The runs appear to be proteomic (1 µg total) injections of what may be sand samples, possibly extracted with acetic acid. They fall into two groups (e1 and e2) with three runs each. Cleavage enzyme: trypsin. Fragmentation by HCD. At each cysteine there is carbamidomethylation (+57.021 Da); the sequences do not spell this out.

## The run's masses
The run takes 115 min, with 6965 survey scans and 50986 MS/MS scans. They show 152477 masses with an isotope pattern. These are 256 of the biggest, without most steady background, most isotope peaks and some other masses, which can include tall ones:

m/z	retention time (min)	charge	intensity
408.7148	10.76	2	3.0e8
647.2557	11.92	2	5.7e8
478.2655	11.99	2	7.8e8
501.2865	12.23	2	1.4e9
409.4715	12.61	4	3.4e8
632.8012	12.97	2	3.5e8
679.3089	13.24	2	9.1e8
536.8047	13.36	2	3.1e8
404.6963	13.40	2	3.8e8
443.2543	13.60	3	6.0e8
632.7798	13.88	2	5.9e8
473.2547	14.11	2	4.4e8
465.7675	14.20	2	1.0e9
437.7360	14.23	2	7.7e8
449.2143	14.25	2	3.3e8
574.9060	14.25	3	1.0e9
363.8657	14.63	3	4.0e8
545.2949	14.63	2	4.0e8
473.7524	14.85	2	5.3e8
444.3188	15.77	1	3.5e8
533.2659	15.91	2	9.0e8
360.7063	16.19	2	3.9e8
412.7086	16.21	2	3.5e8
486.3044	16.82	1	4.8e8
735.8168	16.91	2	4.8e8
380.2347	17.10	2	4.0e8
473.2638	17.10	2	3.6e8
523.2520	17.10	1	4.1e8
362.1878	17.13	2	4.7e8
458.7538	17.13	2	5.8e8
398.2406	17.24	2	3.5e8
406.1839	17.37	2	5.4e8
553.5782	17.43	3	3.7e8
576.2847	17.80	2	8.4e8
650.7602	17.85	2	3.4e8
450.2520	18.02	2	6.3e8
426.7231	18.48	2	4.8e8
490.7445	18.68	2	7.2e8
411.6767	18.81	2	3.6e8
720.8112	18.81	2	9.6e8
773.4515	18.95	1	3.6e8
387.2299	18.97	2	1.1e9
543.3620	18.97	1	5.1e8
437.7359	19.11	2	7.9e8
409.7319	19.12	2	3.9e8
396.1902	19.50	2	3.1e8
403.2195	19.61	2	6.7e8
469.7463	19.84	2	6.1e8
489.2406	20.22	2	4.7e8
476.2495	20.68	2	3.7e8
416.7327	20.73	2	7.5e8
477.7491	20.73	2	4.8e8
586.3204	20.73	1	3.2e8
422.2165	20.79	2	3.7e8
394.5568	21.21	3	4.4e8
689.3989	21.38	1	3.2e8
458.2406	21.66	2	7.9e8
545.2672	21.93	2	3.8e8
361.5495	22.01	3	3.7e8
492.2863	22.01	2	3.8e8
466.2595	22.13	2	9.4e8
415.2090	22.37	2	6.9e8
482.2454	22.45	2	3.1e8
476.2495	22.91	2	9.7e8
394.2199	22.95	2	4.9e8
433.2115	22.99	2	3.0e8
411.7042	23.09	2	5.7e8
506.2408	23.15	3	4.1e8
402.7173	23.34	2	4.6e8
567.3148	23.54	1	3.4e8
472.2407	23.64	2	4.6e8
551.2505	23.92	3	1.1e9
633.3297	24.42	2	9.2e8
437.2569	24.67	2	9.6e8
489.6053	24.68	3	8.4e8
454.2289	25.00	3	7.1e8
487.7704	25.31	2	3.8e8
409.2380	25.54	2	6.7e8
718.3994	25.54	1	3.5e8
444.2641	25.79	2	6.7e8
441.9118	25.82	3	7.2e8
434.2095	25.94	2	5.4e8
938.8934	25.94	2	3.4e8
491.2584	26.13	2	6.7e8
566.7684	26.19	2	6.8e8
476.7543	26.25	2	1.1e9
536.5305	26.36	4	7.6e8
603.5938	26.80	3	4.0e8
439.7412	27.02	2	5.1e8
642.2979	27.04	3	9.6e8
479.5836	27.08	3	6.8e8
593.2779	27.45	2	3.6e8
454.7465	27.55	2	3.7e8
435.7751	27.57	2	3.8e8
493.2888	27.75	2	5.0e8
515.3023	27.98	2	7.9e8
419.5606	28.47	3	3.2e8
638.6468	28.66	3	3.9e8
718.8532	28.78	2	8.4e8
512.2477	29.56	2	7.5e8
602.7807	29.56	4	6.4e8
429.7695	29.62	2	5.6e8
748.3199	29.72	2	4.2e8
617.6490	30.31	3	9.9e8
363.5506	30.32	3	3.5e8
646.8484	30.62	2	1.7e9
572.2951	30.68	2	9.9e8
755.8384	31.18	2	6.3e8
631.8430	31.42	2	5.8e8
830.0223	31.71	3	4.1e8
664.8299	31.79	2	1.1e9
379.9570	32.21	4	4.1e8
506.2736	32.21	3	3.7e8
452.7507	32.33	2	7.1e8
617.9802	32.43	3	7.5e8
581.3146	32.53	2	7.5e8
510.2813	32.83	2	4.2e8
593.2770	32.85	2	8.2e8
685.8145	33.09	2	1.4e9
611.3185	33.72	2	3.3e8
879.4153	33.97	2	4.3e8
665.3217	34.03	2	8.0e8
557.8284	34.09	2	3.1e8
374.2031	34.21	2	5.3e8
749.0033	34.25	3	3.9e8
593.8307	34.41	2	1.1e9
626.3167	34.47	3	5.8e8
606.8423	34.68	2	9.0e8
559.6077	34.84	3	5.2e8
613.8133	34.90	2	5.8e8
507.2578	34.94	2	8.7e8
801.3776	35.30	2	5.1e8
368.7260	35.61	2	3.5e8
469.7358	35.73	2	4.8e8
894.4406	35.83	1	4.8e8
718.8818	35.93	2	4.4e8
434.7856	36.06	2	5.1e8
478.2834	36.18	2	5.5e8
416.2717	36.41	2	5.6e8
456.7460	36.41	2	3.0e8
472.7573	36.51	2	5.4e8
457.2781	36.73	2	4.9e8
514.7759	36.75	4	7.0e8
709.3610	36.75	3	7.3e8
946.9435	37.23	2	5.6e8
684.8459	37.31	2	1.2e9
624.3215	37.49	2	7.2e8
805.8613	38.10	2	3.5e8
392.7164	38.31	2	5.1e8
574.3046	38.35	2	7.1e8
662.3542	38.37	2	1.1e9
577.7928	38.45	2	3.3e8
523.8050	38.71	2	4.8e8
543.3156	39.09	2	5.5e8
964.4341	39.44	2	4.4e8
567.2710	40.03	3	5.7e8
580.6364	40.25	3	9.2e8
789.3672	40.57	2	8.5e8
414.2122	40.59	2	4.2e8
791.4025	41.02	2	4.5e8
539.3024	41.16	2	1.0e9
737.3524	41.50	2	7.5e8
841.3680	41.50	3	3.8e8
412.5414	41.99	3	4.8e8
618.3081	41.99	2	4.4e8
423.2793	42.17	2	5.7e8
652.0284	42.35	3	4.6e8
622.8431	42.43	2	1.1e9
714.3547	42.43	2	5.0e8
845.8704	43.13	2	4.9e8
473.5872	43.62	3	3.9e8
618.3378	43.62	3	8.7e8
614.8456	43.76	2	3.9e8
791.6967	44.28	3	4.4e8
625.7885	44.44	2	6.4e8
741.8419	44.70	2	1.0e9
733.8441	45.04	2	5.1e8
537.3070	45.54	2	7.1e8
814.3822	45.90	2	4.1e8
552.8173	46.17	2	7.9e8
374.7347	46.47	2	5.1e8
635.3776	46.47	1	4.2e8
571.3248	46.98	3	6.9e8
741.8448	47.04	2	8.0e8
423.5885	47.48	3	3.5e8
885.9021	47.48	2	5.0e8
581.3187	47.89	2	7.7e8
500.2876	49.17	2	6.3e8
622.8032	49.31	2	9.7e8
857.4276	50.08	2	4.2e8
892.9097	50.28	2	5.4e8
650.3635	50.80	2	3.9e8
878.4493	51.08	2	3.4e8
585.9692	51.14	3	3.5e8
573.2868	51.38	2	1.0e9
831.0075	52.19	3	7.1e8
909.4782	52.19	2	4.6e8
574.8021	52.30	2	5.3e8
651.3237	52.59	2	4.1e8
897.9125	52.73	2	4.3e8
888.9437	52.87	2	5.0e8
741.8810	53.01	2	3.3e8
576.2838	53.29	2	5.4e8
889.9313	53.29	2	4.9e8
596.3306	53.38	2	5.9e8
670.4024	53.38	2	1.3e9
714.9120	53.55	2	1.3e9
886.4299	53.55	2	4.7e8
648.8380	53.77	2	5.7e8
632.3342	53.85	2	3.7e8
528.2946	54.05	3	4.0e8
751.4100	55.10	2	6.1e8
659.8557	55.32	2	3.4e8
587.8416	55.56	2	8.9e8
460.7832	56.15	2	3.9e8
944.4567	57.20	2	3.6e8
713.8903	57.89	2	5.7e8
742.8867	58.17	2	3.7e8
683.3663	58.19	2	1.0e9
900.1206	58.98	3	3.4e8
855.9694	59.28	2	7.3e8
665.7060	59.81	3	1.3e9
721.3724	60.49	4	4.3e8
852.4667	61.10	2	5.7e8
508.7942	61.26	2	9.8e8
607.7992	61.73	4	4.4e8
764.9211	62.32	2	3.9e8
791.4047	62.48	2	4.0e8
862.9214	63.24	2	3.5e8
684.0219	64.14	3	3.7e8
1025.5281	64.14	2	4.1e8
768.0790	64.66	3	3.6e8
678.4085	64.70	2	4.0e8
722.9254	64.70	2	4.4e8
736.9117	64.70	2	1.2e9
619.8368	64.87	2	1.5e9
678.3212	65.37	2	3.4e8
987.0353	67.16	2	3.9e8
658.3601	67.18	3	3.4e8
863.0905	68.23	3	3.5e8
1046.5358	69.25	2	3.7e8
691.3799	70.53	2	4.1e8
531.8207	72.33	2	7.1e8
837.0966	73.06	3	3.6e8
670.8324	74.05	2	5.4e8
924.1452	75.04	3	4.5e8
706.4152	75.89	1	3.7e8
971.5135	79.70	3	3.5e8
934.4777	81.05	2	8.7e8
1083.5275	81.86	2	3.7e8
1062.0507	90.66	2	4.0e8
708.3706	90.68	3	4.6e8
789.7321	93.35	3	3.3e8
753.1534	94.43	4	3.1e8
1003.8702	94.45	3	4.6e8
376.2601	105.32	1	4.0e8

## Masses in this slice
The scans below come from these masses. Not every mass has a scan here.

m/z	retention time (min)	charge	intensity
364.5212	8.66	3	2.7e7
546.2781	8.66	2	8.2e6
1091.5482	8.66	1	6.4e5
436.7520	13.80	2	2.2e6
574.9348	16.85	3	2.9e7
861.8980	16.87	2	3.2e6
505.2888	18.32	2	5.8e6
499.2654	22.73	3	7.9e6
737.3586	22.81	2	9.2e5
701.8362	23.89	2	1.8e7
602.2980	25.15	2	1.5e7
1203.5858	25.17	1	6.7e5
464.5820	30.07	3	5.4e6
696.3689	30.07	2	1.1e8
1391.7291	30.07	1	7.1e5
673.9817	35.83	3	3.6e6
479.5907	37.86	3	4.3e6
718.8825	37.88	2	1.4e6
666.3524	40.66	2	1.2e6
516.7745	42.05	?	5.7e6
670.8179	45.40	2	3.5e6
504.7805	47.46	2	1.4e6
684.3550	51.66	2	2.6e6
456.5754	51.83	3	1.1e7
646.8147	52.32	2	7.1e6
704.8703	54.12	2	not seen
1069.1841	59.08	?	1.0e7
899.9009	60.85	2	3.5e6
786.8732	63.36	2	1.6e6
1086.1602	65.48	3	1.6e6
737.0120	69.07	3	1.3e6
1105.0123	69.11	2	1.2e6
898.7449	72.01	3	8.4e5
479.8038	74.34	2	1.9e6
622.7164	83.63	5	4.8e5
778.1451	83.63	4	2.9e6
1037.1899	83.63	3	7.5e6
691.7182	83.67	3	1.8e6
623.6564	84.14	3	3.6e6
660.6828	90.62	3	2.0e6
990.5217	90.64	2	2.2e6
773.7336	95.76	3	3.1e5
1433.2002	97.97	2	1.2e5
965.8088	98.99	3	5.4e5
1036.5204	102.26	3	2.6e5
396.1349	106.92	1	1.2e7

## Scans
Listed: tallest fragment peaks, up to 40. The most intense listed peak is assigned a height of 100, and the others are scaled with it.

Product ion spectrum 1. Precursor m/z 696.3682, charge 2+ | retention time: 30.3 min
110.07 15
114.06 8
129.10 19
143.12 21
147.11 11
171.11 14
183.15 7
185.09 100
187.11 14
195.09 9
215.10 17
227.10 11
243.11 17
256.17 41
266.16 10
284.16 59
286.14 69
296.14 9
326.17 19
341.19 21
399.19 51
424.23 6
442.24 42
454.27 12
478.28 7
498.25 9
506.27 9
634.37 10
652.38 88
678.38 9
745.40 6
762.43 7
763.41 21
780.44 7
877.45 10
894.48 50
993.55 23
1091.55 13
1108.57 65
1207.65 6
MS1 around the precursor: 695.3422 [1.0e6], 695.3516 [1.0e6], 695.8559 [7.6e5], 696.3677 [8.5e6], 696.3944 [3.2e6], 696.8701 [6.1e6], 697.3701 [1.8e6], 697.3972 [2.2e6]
Peak identities:
mz,ion
185.09,b2
652.38,y6
286.14,AVD internal
1108.57,b11
284.16,b3
399.19,b4
894.48,y8
442.24,y4
256.17,a3
993.55,y9
341.19,y3
763.41,y7-NH3
143.12,AV-CO internal
129.10,y1-H2O
243.11,NQ internal
215.10,VD internal
110.07,immonium H
187.11,VD-CO internal
171.11,AV internal
147.11,y1
266.16,y2-H2O
877.45,y8-NH3
634.37,y6-H2O
195.09,GH internal
506.27,PITGH internal
498.25,b5
296.14,TGH internal
114.06,b1
780.44,y7
1207.65,y11
424.23,y4-H2O
ID: [+42.0106]-AAVDVNQPITGHK [almost certain]

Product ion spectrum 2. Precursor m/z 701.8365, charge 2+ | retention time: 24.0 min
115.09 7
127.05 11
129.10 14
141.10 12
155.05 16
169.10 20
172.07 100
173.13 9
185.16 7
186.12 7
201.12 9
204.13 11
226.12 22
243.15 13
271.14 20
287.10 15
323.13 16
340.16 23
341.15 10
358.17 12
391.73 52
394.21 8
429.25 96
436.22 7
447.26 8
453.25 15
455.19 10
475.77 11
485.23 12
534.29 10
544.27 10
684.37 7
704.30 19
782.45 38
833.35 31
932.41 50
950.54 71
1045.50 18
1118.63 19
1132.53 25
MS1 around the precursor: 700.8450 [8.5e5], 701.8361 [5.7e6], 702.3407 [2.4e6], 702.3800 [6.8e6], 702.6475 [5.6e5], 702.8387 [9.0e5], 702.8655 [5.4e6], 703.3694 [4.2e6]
Peak identities:
mz,ion
172.07,b2
429.25,y4
932.41,y8
833.35,y7
1132.53,y10
340.16,b4-H2O
226.12,PQ internal
271.14,b3
704.30,y6
1045.50,y9
155.05,b2-NH3
453.25,b5-H2O
129.10,y1-H2O
243.15,a3
358.17,b4
204.13,y2
341.15,b4-NH3
544.27,y5
173.13,SI-CO internal
201.12,SI internal
186.12,y2-H2O
ID: GNVSIVECDPQGK [almost certain]

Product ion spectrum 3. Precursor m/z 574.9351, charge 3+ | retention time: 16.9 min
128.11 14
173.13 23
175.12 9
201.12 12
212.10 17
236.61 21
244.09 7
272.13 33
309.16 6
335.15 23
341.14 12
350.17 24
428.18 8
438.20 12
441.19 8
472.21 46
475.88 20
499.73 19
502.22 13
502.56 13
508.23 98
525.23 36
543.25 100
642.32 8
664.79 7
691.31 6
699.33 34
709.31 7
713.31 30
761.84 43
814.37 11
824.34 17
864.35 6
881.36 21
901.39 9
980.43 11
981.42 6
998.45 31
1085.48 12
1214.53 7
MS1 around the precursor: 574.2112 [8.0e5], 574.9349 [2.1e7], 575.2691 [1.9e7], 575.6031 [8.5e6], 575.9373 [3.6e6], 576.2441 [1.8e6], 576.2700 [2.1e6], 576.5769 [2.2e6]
Peak identities:
mz,ion
543.25,y4
508.23,y14+++
472.21,y3
761.84,y14++
525.23,PPNES internal
699.33,y6
272.13,y4++
998.45,y9
713.31,y13++
350.17,y6++
173.13,a2
335.15,y2
236.61,y3++
475.88,y13+++
499.73,y9++
212.10,PN internal
201.12,b2
1085.48,y10
341.14,PNE internal
438.20,PPNE internal
814.37,y7
980.43,y9-H2O
175.12,y1
901.39,y8
428.18,PNES internal
642.32,y5
664.79,y12++
244.09,NE internal
1214.53,y11
309.16,PPN internal
981.42,y9-NH3
ID: VTPPNESPSN[+0.9840]GVAHCR [almost certain]

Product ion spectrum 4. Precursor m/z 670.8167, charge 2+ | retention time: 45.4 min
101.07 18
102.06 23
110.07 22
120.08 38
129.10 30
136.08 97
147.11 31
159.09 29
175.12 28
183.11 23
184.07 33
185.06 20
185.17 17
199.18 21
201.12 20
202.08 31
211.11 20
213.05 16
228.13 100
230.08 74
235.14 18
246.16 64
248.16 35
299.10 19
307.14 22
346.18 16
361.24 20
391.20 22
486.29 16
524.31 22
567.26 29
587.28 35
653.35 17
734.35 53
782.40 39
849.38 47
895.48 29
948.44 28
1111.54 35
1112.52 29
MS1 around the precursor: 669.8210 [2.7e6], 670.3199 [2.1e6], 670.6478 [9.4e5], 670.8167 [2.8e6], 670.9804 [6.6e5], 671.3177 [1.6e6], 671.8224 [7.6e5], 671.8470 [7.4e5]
Peak identities:
mz,ion
136.08,immonium Y
230.08,b2
782.40,y6
248.16,y2
147.11,y1
202.08,a2
129.10,y1-H2O
895.48,y7
102.06,immonium E
524.31,y4
361.24,y3
299.10,b3-H2O
653.35,y5
213.05,b2-NH3
ID: NDSEIEEYLTK [almost certain]

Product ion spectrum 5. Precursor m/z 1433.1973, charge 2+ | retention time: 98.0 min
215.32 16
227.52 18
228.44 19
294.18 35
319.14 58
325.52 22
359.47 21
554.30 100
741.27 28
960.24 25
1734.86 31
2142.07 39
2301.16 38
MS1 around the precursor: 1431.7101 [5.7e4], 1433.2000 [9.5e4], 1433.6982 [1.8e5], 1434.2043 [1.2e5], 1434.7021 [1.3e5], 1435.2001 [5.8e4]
Peak identities:
mz,ion
554.30,y4
319.14,b3
294.18,y2
ID: NGFFVCPSDSLAVIADNIDYIPYFK [about even]

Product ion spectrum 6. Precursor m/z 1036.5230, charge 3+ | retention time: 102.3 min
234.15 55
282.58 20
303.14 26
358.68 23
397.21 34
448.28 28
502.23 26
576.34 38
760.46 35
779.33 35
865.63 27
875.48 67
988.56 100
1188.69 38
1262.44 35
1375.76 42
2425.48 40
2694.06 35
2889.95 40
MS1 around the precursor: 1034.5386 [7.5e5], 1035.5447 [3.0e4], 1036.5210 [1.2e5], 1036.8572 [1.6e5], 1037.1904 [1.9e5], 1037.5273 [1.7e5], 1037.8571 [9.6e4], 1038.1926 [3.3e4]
Peak identities:
mz,ion
988.56,y9
875.48,y8
234.15,y2
1188.69,y11
576.34,y5
760.46,y7
448.28,y4
ID: ELWTAEYQENDAALVDASLLDALQTISK [highly likely]

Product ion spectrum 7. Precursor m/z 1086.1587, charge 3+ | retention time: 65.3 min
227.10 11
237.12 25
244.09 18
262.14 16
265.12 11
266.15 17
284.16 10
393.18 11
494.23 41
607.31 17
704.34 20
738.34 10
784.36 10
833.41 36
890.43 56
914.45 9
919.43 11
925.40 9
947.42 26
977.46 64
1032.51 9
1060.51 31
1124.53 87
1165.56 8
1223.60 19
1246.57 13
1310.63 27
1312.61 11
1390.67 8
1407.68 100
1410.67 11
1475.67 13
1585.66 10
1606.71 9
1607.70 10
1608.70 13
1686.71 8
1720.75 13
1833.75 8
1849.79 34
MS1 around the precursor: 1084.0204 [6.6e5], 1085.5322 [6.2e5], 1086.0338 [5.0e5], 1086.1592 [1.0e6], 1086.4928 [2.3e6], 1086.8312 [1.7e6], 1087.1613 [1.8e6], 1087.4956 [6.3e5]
Peak identities:
mz,ion
1407.68,y13
1124.53,y10
977.46,y9
890.43,y8
494.23,y4
833.41,y7
1849.79,b16
1060.51,b10
1310.63,y12
947.42,b9
237.12,a2
704.34,y13++
1223.60,y11
244.09,NE internal
266.15,PSV-H2O internal
607.31,y5
262.14,y2
1246.57,b11
1475.67,b13
1720.75,b15
265.12,b2
393.18,y3
227.10,EP internal
919.43,a9
738.34,b13++
284.16,PSV internal
925.40,b16++
1606.71,b14
1032.51,a10
1390.67,y13-NH3
ID: YTGSSSNLHIWNDMNEPSVFSGPEITMDK [almost certain]

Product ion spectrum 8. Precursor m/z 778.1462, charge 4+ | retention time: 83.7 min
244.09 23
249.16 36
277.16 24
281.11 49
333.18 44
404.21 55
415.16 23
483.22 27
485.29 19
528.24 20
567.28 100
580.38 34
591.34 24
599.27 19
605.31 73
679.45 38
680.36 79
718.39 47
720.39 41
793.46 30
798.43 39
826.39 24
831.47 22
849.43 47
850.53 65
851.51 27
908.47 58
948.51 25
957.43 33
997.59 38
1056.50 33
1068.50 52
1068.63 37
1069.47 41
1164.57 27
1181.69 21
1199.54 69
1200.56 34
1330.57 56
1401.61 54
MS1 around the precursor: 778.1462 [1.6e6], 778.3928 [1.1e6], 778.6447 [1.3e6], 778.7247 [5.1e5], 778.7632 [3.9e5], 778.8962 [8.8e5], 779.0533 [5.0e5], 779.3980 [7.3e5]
Peak identities:
mz,ion
567.28,y5
680.36,y6
1199.54,y10
908.47,y8
1330.57,y11
404.21,y4
1401.61,y12
1068.50,y9
333.18,y3
798.43,b17++
679.45,b7
997.59,b10
1068.63,b11
249.16,IY-CO internal
580.38,b6
793.46,y7
277.16,IY internal
244.09,NE internal
1181.69,b12
ID: KPVIAAVNGFALGGGNELAMMCDIIYAGEK [almost certain]

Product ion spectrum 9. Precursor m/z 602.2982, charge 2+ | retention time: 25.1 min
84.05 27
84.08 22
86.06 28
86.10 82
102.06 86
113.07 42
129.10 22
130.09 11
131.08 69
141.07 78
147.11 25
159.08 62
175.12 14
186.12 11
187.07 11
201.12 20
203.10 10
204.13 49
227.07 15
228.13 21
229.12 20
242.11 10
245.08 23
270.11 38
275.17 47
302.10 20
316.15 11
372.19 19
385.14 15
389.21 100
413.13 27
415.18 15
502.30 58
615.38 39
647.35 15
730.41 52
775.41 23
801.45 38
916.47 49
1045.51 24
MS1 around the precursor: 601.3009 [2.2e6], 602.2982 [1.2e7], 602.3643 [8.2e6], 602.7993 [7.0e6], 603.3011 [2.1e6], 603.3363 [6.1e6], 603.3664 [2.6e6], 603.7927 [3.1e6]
Peak identities:
mz,ion
389.21,y4
102.06,immonium E
86.10,immonium L/I
141.07,b2-H2O
131.08,a2
159.08,b2
502.30,y5
730.41,y7
916.47,y9
204.13,y2
275.17,y3
615.38,y6
270.11,b3-H2O
801.45,y8
84.05,immonium E-H2O
147.11,y1
1045.51,y10
245.08,ED internal
129.10,y1-H2O
84.08,immonium K-NH3
228.13,IN internal
201.12,DL-CO internal
229.12,DL internal
302.10,DAD internal
372.19,y4-NH3
415.18,DADL internal
227.07,ED-H2O internal
385.14,b4-H2O
130.09,y1-NH3
186.12,y2-H2O
187.07,DA internal
ID: GTEDADLINAGK [almost certain]

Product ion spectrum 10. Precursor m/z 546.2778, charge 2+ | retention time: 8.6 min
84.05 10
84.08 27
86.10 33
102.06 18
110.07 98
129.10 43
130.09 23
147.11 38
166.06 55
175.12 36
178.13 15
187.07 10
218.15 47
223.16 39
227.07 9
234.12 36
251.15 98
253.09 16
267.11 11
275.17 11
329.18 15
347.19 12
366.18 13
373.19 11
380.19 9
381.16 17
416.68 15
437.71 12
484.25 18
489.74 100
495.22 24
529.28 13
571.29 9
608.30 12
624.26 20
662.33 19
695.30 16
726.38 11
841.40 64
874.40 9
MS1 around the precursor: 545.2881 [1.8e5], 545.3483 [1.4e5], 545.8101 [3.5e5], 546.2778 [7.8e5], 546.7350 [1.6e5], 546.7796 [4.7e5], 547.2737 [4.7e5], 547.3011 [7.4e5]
Peak identities:
mz,ion
489.74,y8++
110.07,immonium H
251.15,b2
841.40,y7
218.15,y2
129.10,y1-H2O
223.16,a2
147.11,y1
86.10,immonium L/I
84.08,immonium K-NH3
495.22,b4
130.09,y1-NH3
484.25,y4
102.06,immonium E
253.09,HD internal
329.18,y3-H2O
366.18,b3
608.30,b5
347.19,y3
437.71,b7++
267.11,HE internal
726.38,y6
373.19,b6++
84.05,immonium E-H2O
380.19,ELH internal
874.40,b7
ID: LHDELHEAK [almost certain]

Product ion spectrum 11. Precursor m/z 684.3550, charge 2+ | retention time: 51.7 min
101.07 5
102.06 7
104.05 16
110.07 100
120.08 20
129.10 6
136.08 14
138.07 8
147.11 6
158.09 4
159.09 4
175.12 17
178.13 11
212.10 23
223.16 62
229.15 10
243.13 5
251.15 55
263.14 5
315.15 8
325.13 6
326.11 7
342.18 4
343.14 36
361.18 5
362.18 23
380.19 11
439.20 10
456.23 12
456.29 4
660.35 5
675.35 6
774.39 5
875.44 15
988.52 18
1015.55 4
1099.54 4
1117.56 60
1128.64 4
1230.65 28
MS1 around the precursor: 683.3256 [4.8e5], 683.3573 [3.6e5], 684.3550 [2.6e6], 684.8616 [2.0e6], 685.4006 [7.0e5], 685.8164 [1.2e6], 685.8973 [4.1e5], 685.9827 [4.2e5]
Peak identities:
mz,ion
110.07,immonium H
223.16,a2
1117.56,y9
251.15,b2
1230.65,y10
362.18,b3-H2O
988.52,y8
175.12,y1
875.44,y7
380.19,b3
102.06,immonium E
675.35,precursor-H2O++
774.39,y6
243.13,LE internal
660.35,y5
361.18,y3
159.09,immonium W
1099.54,y9-H2O
158.09,y1-NH3
ID: HLEITNWLGER [highly likely]

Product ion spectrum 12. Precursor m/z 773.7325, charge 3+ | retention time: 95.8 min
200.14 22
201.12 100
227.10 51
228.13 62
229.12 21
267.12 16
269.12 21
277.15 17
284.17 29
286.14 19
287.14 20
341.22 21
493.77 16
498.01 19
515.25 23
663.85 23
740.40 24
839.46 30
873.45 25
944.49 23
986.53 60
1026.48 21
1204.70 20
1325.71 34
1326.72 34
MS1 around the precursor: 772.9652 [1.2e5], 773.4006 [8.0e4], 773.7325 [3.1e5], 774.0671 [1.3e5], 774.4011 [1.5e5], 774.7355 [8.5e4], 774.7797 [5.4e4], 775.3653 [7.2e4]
Peak identities:
mz,ion
201.12,a2
986.53,y8
227.10,PE internal
1326.72,y11 13C
1325.71,y11
839.46,y7
284.17,y2
740.40,y6
515.25,b5
229.12,b2
269.12,GTQ-H2O internal
287.14,GTQ internal
286.14,b3
493.77,y8++
ID: DIGTQLYMAPELFVDELVHK at M+1 [highly likely]

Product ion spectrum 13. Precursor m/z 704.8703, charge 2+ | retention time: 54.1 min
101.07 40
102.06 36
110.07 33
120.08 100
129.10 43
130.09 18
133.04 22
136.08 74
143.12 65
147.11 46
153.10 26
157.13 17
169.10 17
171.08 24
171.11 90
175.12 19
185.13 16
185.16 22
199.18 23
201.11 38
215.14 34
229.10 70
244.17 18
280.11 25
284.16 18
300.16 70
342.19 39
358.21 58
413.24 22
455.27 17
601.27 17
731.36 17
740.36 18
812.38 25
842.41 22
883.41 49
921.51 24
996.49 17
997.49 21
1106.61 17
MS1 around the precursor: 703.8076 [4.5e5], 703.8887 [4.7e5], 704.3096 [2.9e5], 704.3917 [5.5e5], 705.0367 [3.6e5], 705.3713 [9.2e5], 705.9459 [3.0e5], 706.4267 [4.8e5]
Peak identities:
mz,ion
120.08,immonium F
171.11,b2
300.16,b3
143.12,a2
883.41,y8
147.11,y1
129.10,y1-H2O
102.06,immonium E
153.10,b2-H2O
812.38,y7
413.24,b4
997.49,y9 13C
130.09,y1-NH3
996.49,y9
ID: GLELIASENFTSK [almost certain]

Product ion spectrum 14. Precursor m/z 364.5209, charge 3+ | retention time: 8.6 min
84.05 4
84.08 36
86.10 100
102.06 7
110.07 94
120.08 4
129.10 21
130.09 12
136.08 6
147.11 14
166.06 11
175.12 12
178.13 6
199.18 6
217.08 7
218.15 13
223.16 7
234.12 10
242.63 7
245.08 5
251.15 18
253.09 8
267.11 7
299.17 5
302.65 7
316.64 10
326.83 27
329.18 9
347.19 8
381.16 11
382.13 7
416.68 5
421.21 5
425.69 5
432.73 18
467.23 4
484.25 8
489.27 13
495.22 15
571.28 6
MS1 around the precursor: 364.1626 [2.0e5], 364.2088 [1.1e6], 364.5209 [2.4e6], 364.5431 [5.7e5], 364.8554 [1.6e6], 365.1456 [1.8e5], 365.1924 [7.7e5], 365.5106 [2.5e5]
The same neutral mass as scan 10, at another charge and at about the same time. Shared peaks include scan 10's b2, b4, y1, y2, y3 and y4.
Peak identities:
mz,ion
86.10,immonium L/I
110.07,immonium H
84.08,immonium K-NH3
326.83,y8+++
129.10,y1-H2O
251.15,b2
495.22,b4
147.11,y1
218.15,y2
130.09,y1-NH3
329.18,y3-H2O
253.09,HD internal
484.25,y4
347.19,y3
267.11,HE internal
242.63,y4++
102.06,immonium E
223.16,a2
382.13,HDE internal
217.08,DE-CO internal
245.08,DE internal
421.21,y7++
299.17,y5++
84.05,immonium E-H2O
467.23,y4-NH3
ID: LHDELHEAK [almost certain]

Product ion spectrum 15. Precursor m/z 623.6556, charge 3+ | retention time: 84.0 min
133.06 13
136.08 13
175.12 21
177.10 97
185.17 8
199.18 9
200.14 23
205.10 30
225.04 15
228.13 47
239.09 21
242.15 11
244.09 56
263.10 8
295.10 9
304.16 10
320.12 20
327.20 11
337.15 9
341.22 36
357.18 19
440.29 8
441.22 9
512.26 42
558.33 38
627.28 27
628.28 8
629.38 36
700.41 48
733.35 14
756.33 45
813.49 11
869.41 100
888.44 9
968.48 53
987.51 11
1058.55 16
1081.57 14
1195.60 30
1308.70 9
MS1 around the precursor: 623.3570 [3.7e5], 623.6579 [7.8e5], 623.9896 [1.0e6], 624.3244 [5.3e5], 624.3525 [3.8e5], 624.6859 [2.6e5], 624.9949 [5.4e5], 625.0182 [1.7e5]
Peak identities:
mz,ion
869.41,y7
177.10,a2
244.09,DQ internal
968.48,y8
228.13,IN internal
756.33,y6
512.26,y4
341.22,LIN internal
205.10,b2
1195.60,y10
627.28,y5
200.14,IN-CO internal
175.12,y1
320.12,b3
357.18,DQL internal
1081.57,y9
242.15,QL internal
327.20,NLV internal
304.16,y2
1308.70,y11
441.22,y3
440.29,INLV internal
263.10,FD internal
ID: GFDQLINLVIEDAHER [almost certain]
Apparently also in the isolation window: IPSFGIDGTVALAAGLNVR [z=3] - y5 558.33, y6 629.38, y7 700.41, y8 813.49, b9 888.44, b10 987.51, b11 1058.55

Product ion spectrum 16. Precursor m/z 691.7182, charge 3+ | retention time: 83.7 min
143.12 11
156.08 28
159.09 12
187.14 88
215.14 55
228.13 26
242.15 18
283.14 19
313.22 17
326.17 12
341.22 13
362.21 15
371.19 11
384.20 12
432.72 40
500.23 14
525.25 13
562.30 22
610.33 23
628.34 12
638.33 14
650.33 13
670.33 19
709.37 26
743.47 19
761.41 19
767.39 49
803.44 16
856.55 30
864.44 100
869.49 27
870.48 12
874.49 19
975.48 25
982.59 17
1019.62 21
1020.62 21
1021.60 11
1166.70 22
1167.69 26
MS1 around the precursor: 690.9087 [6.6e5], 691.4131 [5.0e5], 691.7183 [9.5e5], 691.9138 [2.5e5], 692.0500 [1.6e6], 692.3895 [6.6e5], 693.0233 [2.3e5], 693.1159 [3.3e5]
Peak identities:
mz,ion
864.44,y8
187.14,TL-CO internal
215.14,TL internal
767.39,y7
432.72,y8++
156.08,y1
869.49,b8
228.13,b3
975.48,y9-NH3
610.33,b6-H2O
670.33,y6
242.15,LQ internal
313.22,a4
638.33,PPGLCL internal
500.23,y4
341.22,b4
525.25,PPGLC internal
384.20,y7++
159.09,immonium W
628.34,b6
143.12,a2
ID: LGGIWTLQLVQPPGLCLAH [almost certain]

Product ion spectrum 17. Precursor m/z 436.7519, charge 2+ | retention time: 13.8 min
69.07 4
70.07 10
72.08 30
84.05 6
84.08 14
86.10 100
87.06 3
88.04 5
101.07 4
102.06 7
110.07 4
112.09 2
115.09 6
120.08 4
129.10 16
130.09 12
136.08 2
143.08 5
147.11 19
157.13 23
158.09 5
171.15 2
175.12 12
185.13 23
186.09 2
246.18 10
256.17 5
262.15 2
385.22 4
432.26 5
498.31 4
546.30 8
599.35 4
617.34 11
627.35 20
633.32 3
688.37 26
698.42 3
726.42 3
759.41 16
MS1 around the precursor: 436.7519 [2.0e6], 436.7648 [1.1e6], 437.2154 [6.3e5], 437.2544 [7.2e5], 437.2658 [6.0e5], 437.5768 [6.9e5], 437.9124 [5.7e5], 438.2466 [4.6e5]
Peak identities:
mz,ion
86.10,immonium L/I
688.37,y7
157.13,a2
185.13,b2
759.41,y8
175.12,y1
617.34,y6
546.30,y5
115.09,AA-CO internal
256.17,b3
432.26,y4
158.09,y1-NH3
143.08,AA internal
87.06,immonium N
186.09,AN internal
262.15,y2
112.09,immonium R-NH3
ID: IAAANGLSR [almost certain]

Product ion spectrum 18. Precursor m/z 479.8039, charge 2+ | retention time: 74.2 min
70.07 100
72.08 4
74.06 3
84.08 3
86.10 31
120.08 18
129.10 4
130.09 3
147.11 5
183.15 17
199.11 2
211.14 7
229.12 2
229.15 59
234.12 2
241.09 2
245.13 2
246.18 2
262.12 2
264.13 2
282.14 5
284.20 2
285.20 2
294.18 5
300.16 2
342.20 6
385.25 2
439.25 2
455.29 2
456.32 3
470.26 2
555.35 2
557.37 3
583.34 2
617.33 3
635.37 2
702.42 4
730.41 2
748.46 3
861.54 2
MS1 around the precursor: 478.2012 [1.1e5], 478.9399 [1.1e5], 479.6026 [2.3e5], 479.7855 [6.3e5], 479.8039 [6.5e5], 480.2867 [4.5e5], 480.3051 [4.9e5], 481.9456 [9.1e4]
Peak identities:
mz,ion
70.07,immonium P
86.10,immonium L/I
120.08,immonium F
183.15,a2
211.14,b2
342.20,LID internal
294.18,y2
147.11,y1
129.10,y1-H2O
748.46,y6
84.08,immonium K-NH3
130.09,y1-NH3
439.25,b4
229.12,ID internal
455.29,LIDL internal
861.54,y7
635.37,y5
ID: PLIDLLFK [highly likely]

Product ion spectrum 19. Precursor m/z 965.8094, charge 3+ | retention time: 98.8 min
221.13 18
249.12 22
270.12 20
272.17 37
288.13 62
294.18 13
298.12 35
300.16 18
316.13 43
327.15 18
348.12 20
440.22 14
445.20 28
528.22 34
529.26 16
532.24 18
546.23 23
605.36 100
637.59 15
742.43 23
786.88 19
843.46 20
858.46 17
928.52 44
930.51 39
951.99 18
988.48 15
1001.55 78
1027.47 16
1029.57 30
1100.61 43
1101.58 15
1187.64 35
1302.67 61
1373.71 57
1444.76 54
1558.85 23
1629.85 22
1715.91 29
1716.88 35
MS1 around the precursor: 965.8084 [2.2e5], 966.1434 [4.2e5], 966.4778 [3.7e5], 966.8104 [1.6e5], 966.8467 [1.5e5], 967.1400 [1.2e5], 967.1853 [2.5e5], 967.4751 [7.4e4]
Peak identities:
mz,ion
605.36,y5
1001.55,y9
288.13,a2
1302.67,y12
1373.71,y13
1444.76,y14
316.13,b2
1100.61,y10
930.51,y8
1187.64,y11
298.12,b2-H2O
1715.91,y17
445.20,b3-H2O
546.23,b4-H2O
742.43,y6
249.12,FT internal
843.46,y7
348.12,TMD internal
221.13,FT-CO internal
300.16,DAL internal
858.46,y17++
294.18,y2
ID: EWFTMDALWSALAADSVASTHPLTFK [almost certain]

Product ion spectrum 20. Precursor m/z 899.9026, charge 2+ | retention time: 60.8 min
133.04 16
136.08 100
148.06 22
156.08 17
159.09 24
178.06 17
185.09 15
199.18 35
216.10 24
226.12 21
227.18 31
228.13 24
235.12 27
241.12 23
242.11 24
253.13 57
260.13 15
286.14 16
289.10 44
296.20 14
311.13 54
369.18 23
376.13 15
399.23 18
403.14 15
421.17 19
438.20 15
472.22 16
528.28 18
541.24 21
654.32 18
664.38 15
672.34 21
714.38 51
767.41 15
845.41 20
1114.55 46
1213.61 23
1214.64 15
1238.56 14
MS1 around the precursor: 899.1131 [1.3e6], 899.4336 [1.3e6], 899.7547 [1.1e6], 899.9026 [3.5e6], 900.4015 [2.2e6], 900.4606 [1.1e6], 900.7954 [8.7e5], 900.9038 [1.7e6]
Peak identities:
mz,ion
136.08,immonium Y
311.13,y2
199.18,a2
227.18,b2
159.09,immonium W
148.06,y1
672.34,b6
421.17,y3-H2O
399.23,b4
654.32,b6-H2O
472.22,IGDW internal
133.04,immonium C(cam)
286.14,IGD internal
767.41,b7-H2O
376.13,TNC internal
403.14,NCQ internal
ID: IIGDWSIAETNCQYE [highly likely]

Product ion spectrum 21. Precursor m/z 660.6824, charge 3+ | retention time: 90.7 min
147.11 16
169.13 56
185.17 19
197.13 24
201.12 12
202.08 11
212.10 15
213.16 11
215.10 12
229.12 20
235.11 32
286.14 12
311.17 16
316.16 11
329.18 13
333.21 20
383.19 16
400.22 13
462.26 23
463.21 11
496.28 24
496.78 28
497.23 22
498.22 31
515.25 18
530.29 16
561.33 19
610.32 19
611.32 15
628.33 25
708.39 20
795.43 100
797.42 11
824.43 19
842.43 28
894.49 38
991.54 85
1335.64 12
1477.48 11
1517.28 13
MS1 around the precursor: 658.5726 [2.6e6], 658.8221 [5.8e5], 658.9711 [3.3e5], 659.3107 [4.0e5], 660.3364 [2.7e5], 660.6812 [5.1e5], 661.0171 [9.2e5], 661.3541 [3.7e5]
Peak identities:
mz,ion
795.43,y7
991.54,y9
169.13,PV-CO internal
894.49,y8
235.11,SF internal
498.22,b5-NH3
842.43,b8
496.78,y9++ 13C
628.33,b6
496.28,y9++
197.13,PV internal
462.26,y4
497.23,b5-H2O
708.39,y6
333.21,y3
229.12,DL internal
185.17,LV-CO internal
610.32,b6-H2O
561.33,y5
515.25,b5
383.19,b4-NH3
311.17,b3-H2O
147.11,y1
212.10,b2-H2O
329.18,b3
400.22,b4
286.14,VAD internal
201.12,TV internal
215.10,VD internal
213.16,LV internal
ID: QTVADLVDFPVSFVESVK [almost certain]

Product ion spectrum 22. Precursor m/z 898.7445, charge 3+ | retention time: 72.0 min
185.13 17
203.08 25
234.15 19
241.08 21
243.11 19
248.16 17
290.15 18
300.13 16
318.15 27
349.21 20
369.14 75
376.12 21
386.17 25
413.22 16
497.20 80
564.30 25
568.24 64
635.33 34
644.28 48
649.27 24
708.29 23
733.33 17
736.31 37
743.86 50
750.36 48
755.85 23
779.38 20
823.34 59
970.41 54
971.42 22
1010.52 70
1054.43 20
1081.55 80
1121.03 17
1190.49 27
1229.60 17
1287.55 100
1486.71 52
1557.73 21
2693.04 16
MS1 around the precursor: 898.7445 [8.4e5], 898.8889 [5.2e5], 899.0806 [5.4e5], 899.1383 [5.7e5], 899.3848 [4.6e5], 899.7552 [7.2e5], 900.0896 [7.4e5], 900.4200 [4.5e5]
Peak identities:
mz,ion
1081.55,y10
1010.52,y9
750.36,y7
635.33,y6
564.30,y5
203.08,b2
376.12,MED internal
349.21,y3
733.33,y7-NH3
248.16,y2
ID: AMEDMADYLNSGTGGVAIFDATNTTK at M+1 [highly likely]

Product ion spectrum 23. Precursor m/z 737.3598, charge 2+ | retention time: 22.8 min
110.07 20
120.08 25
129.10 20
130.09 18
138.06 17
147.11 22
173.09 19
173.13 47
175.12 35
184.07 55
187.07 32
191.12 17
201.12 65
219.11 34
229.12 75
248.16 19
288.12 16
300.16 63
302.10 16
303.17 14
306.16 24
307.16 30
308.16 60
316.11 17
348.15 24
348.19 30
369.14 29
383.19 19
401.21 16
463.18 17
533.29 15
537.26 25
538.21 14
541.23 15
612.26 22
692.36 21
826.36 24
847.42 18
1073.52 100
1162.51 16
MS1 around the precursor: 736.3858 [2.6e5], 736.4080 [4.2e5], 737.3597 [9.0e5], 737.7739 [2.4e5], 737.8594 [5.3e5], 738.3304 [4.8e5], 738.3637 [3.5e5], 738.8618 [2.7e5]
Peak identities:
mz,ion
1073.52,y10
229.12,b2
201.12,a2
300.16,b3
537.26,y10++
612.26,PEDAQA internal
147.11,y1
129.10,y1-H2O
383.19,b4-H2O
248.16,y2
847.42,y8
130.09,y1-NH3
316.11,EDA internal
288.12,DAT internal
401.21,b4
541.23,PEDAQ internal
533.29,y5
ID: IDATPEDAQAVDTK [almost certain]

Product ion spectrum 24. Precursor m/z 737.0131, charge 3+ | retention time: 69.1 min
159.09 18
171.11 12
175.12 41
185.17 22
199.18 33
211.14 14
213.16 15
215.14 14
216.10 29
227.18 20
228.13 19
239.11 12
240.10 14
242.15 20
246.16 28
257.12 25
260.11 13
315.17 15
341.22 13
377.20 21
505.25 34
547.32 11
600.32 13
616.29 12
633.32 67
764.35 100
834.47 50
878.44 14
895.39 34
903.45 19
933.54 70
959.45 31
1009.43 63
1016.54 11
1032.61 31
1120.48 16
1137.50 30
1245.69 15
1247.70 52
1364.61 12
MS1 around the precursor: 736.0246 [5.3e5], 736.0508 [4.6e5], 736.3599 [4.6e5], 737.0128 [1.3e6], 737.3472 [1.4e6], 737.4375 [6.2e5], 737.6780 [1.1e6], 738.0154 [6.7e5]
Peak identities:
mz,ion
764.35,y6
633.32,y5
1009.43,y8
175.12,y1
505.25,y4
895.39,y7
959.45,b10
1137.50,y9
246.16,y2
257.12,QQ internal
185.17,a2
377.20,y3
242.15,LQ internal
228.13,GGL internal
1120.48,y9-NH3
213.16,b2
260.11,QM internal
341.22,b3
600.32,b5
1364.61,y12
616.29,y5-NH3
171.11,GL internal
ID: VLQQMGGMGGLQNMMQQMAR [almost certain]

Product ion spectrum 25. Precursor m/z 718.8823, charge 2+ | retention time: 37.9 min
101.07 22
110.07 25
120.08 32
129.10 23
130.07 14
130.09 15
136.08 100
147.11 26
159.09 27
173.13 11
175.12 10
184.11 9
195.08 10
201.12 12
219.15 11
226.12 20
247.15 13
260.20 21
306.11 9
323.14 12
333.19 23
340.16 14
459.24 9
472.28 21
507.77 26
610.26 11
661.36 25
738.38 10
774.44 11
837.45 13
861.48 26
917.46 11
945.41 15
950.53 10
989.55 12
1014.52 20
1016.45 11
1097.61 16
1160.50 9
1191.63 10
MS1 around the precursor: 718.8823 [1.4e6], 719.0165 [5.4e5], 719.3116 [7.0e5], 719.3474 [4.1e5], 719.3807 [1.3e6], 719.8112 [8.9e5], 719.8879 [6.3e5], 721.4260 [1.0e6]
Peak identities:
mz,ion
120.08,immonium F
147.11,y1
110.07,immonium H
129.10,y1-H2O
101.07,immonium Q
472.28,y4
260.20,y2
1097.61,y9
130.09,y1-NH3
340.16,b3
837.45,y7
323.14,b3-NH3
950.53,y8
195.08,b2-NH3
738.38,y6
184.11,a2
ID: NPQFLVEHPDLK [almost certain]

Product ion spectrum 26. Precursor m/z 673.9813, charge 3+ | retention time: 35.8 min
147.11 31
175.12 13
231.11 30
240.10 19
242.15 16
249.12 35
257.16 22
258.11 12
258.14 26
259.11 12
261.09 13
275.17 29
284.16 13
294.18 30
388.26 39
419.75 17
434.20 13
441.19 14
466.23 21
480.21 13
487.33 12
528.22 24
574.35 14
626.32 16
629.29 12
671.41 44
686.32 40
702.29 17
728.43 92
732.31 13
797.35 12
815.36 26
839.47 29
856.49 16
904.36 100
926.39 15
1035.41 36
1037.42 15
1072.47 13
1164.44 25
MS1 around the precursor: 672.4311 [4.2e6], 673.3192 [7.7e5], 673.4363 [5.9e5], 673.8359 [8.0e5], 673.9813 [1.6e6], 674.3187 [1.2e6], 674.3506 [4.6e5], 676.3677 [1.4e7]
Peak identities:
mz,ion
904.36,b9
728.43,y7
671.41,y6
388.26,y3
1035.41,b10
147.11,y1
275.17,y2
839.47,y8-NH3
258.14,y2-NH3
1164.44,b11
528.22,b5
257.16,y2-H2O
240.10,EQ-H2O internal
419.75,y8-H2O++
242.15,IQ internal
856.49,y8
441.19,b4
574.35,y5
284.16,PSV internal
732.31,b7
261.09,ME internal
487.33,y4
258.11,EQ internal
ID: AMTHSFGGDMEQGPSVIQK [almost certain]

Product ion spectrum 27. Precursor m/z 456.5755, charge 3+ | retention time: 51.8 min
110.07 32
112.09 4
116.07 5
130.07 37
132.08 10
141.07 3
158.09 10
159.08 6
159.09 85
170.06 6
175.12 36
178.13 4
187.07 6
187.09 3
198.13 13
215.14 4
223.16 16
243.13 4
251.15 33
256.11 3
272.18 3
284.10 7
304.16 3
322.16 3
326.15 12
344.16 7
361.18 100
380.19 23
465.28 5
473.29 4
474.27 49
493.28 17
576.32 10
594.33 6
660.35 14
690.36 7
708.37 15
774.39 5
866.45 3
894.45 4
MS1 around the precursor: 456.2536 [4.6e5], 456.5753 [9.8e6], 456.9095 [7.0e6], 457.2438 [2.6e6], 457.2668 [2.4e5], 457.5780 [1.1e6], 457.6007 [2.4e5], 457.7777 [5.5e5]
Same neutral mass as scan 11, at another charge and at about the same time. Recurring here: that scan's b2, b3, y1, y3, y5 and y6.
Peak identities:
mz,ion
361.18,y3
159.09,immonium W
474.27,y4
175.12,y1
251.15,b2
110.07,immonium H
380.19,b3
493.28,b4
223.16,a2
708.37,b6
660.35,y5
576.32,b5-H2O
158.09,y1-NH3
344.16,y3-NH3
690.36,b6-H2O
187.07,GE internal
594.33,b5
159.08,GE-CO internal
774.39,y6
465.28,a4
215.14,IT internal
243.13,LE internal
112.09,immonium R-NH3
894.45,b7
322.16,y5-NH3++
866.45,a7
304.16,y2
ID: HLEITNWLGER [almost certain]

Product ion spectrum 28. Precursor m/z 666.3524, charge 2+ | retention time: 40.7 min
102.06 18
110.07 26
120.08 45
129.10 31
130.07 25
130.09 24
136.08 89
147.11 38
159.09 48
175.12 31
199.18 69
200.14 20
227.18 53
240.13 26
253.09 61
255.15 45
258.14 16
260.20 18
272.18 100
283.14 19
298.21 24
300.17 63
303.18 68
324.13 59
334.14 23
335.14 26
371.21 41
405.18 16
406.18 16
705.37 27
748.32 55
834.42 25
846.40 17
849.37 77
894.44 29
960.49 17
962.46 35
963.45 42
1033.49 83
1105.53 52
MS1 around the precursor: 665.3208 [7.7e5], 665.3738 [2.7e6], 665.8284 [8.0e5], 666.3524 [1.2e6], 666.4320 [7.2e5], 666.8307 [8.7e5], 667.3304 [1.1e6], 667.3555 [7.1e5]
Peak identities:
mz,ion
199.18,a2
227.18,b2
1105.53,y10
963.45,y8
175.12,y1
705.37,y6
240.13,SGL-H2O internal
834.42,y7
298.21,b3
102.06,immonium E
258.14,SGL internal
ID: LLAAEESGLICR [almost certain]
Apparently also in the isolation window: WLALTGGSEDQR [z=2] - b2 300.17, y2 303.18, b3 371.21, y7 748.32, y8 849.37, y9 962.46, y10 1033.49

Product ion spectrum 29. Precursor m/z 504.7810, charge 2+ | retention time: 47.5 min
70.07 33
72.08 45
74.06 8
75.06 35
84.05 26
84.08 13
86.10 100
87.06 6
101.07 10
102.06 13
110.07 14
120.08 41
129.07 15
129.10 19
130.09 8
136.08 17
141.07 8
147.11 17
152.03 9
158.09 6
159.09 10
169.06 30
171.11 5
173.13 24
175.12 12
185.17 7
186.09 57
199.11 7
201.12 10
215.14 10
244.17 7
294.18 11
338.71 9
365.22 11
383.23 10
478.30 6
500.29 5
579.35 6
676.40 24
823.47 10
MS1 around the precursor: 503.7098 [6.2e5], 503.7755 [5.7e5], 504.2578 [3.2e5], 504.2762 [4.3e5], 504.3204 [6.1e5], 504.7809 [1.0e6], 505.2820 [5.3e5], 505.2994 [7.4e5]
Peak identities:
mz,ion
86.10,immonium L/I
186.09,b2
120.08,immonium F
70.07,immonium P
169.06,b2-NH3
84.05,immonium Q-NH3
676.40,y6
129.10,y1-H2O
147.11,y1
84.08,immonium K-NH3
365.22,y3
294.18,y2
101.07,immonium Q
215.14,TI internal
383.23,PTIA internal
823.47,y7
338.71,y6++
130.09,y1-NH3
74.06,immonium T
199.11,PT internal
478.30,y4
158.09,a2
579.35,y5
171.11,PT-CO internal
ID: GQFPTIAFK [almost certain]

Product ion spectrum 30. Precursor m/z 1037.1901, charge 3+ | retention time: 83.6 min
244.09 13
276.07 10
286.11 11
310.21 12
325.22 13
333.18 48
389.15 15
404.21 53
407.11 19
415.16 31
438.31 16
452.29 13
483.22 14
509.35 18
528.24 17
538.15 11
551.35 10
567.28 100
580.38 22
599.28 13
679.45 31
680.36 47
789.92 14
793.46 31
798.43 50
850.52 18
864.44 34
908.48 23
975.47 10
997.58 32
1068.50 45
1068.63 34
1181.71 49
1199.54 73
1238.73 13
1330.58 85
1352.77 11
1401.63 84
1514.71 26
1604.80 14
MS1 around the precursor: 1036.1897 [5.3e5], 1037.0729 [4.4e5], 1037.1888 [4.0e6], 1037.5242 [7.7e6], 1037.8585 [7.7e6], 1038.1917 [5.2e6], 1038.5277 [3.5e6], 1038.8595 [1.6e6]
The same neutral mass as scan 8, in a different charge state and at about the same time. Recurring here: scan 8's y5, y6, y7, y8, y9, y10, y11 and y12.
Peak identities:
mz,ion
567.28,y5
1330.58,y11
1401.63,y12
1199.54,y10
404.21,y4
798.43,b17++
1181.71,b12
333.18,y3
680.36,y6
1068.50,y9
997.58,b10
679.45,b7
793.46,y7
1514.71,y13
908.48,y8
580.38,b6
407.11,MCD internal
850.52,b9
509.35,b5
438.31,b4
389.15,CDI internal
789.92,b17-NH3++
1238.73,b13
325.22,b3
244.09,NE internal
452.29,PVIAA internal
310.21,PVI internal
1352.77,b15
286.11,GGGN internal
538.15,MMCD internal
551.35,PVIAAV internal
276.07,CD internal
ID: KPVIAAVNGFALGGGNELAMMCDIIYAGEK [almost certain]

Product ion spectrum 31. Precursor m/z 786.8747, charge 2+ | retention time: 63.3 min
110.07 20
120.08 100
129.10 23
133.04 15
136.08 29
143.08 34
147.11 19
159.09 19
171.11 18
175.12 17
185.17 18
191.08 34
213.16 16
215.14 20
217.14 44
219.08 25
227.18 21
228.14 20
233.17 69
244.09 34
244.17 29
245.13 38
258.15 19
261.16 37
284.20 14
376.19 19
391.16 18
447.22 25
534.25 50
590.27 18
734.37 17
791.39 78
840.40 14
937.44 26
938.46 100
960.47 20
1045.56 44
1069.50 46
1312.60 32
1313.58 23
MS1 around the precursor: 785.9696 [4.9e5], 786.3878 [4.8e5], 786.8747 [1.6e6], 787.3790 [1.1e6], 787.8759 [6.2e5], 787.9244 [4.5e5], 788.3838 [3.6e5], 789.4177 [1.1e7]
Peak identities:
mz,ion
938.46,y9
120.08,immonium F
791.39,y8
233.17,a2
534.25,y5
1069.50,y10
261.16,b2
244.09,DQ internal
447.22,y4
129.10,y1-H2O
376.19,b3
147.11,y1
258.15,y2-H2O
590.27,y11-H2O++
391.16,FDQ internal
734.37,y7
ID: LFDQMFGSLSGNEK [almost certain]

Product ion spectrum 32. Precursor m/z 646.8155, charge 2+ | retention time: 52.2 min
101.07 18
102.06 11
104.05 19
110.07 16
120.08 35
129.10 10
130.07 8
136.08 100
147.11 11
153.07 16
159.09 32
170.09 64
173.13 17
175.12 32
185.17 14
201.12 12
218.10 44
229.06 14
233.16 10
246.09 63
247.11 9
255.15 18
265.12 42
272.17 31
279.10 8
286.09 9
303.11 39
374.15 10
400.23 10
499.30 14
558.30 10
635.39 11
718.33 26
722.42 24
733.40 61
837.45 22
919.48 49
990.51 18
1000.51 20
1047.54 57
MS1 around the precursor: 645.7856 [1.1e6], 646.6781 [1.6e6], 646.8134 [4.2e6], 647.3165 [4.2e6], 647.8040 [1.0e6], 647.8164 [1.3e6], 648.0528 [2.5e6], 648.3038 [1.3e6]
Peak identities:
mz,ion
246.09,b2
733.40,y6
1047.54,y9
919.48,y7
218.10,a2
303.11,b3
120.08,immonium F
159.09,immonium W
175.12,y1
272.17,y2
104.05,immonium M
255.15,y2-NH3
101.07,immonium Q
990.51,y8
229.06,b2-NH3
499.30,y4
374.15,b4
400.23,y3
286.09,b3-NH3
ID: NMGAWSFVQPR [almost certain]

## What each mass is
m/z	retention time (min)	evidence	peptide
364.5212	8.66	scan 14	LHDELHEAK
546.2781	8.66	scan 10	LHDELHEAK
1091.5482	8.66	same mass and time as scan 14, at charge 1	LHDELHEAK
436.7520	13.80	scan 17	IAAANGLSR
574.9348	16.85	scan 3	VTPPNESPSN[+0.9840]GVAHCR
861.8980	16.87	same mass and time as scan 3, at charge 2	VTPPNESPSN[+0.9840]GVAHCR
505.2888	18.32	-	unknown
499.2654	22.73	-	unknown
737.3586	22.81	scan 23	IDATPEDAQAVDTK
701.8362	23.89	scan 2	GNVSIVECDPQGK
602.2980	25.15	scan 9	GTEDADLINAGK
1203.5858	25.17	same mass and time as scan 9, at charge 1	GTEDADLINAGK
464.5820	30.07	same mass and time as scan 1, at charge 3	[+42.0106]-AAVDVNQPITGHK
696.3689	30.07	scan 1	[+42.0106]-AAVDVNQPITGHK
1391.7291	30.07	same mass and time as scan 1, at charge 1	[+42.0106]-AAVDVNQPITGHK
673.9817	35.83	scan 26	AMTHSFGGDMEQGPSVIQK
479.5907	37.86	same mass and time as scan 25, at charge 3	NPQFLVEHPDLK
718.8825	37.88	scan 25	NPQFLVEHPDLK
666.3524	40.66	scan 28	LLAAEESGLICR
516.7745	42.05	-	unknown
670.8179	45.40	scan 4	NDSEIEEYLTK
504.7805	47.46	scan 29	GQFPTIAFK
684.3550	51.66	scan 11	HLEITNWLGER
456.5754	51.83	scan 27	HLEITNWLGER
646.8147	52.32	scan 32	NMGAWSFVQPR
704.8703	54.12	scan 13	GLELIASENFTSK
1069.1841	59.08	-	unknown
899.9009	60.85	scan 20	IIGDWSIAETNCQYE
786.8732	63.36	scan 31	LFDQMFGSLSGNEK
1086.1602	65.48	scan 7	YTGSSSNLHIWNDMNEPSVFSGPEITMDK
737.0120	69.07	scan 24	VLQQMGGMGGLQNMMQQMAR
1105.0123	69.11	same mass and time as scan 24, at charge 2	VLQQMGGMGGLQNMMQQMAR
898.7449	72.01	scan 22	AMEDMADYLNSGTGGVAIFDATNTTK at M+1
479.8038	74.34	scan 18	PLIDLLFK
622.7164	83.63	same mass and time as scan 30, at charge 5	KPVIAAVNGFALGGGNELAMMCDIIYAGEK
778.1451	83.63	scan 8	KPVIAAVNGFALGGGNELAMMCDIIYAGEK
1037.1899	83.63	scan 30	KPVIAAVNGFALGGGNELAMMCDIIYAGEK
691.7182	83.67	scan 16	LGGIWTLQLVQPPGLCLAH
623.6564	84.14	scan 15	GFDQLINLVIEDAHER
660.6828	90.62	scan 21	QTVADLVDFPVSFVESVK
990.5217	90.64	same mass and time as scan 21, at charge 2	QTVADLVDFPVSFVESVK
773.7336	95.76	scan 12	DIGTQLYMAPELFVDELVHK at M+1
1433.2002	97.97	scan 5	NGFFVCPSDSLAVIADNIDYIPYFK (uncertain)
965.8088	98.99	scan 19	EWFTMDALWSALAADSVASTHPLTFK
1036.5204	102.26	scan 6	ELWTAEYQENDAALVDASLLDALQTISK
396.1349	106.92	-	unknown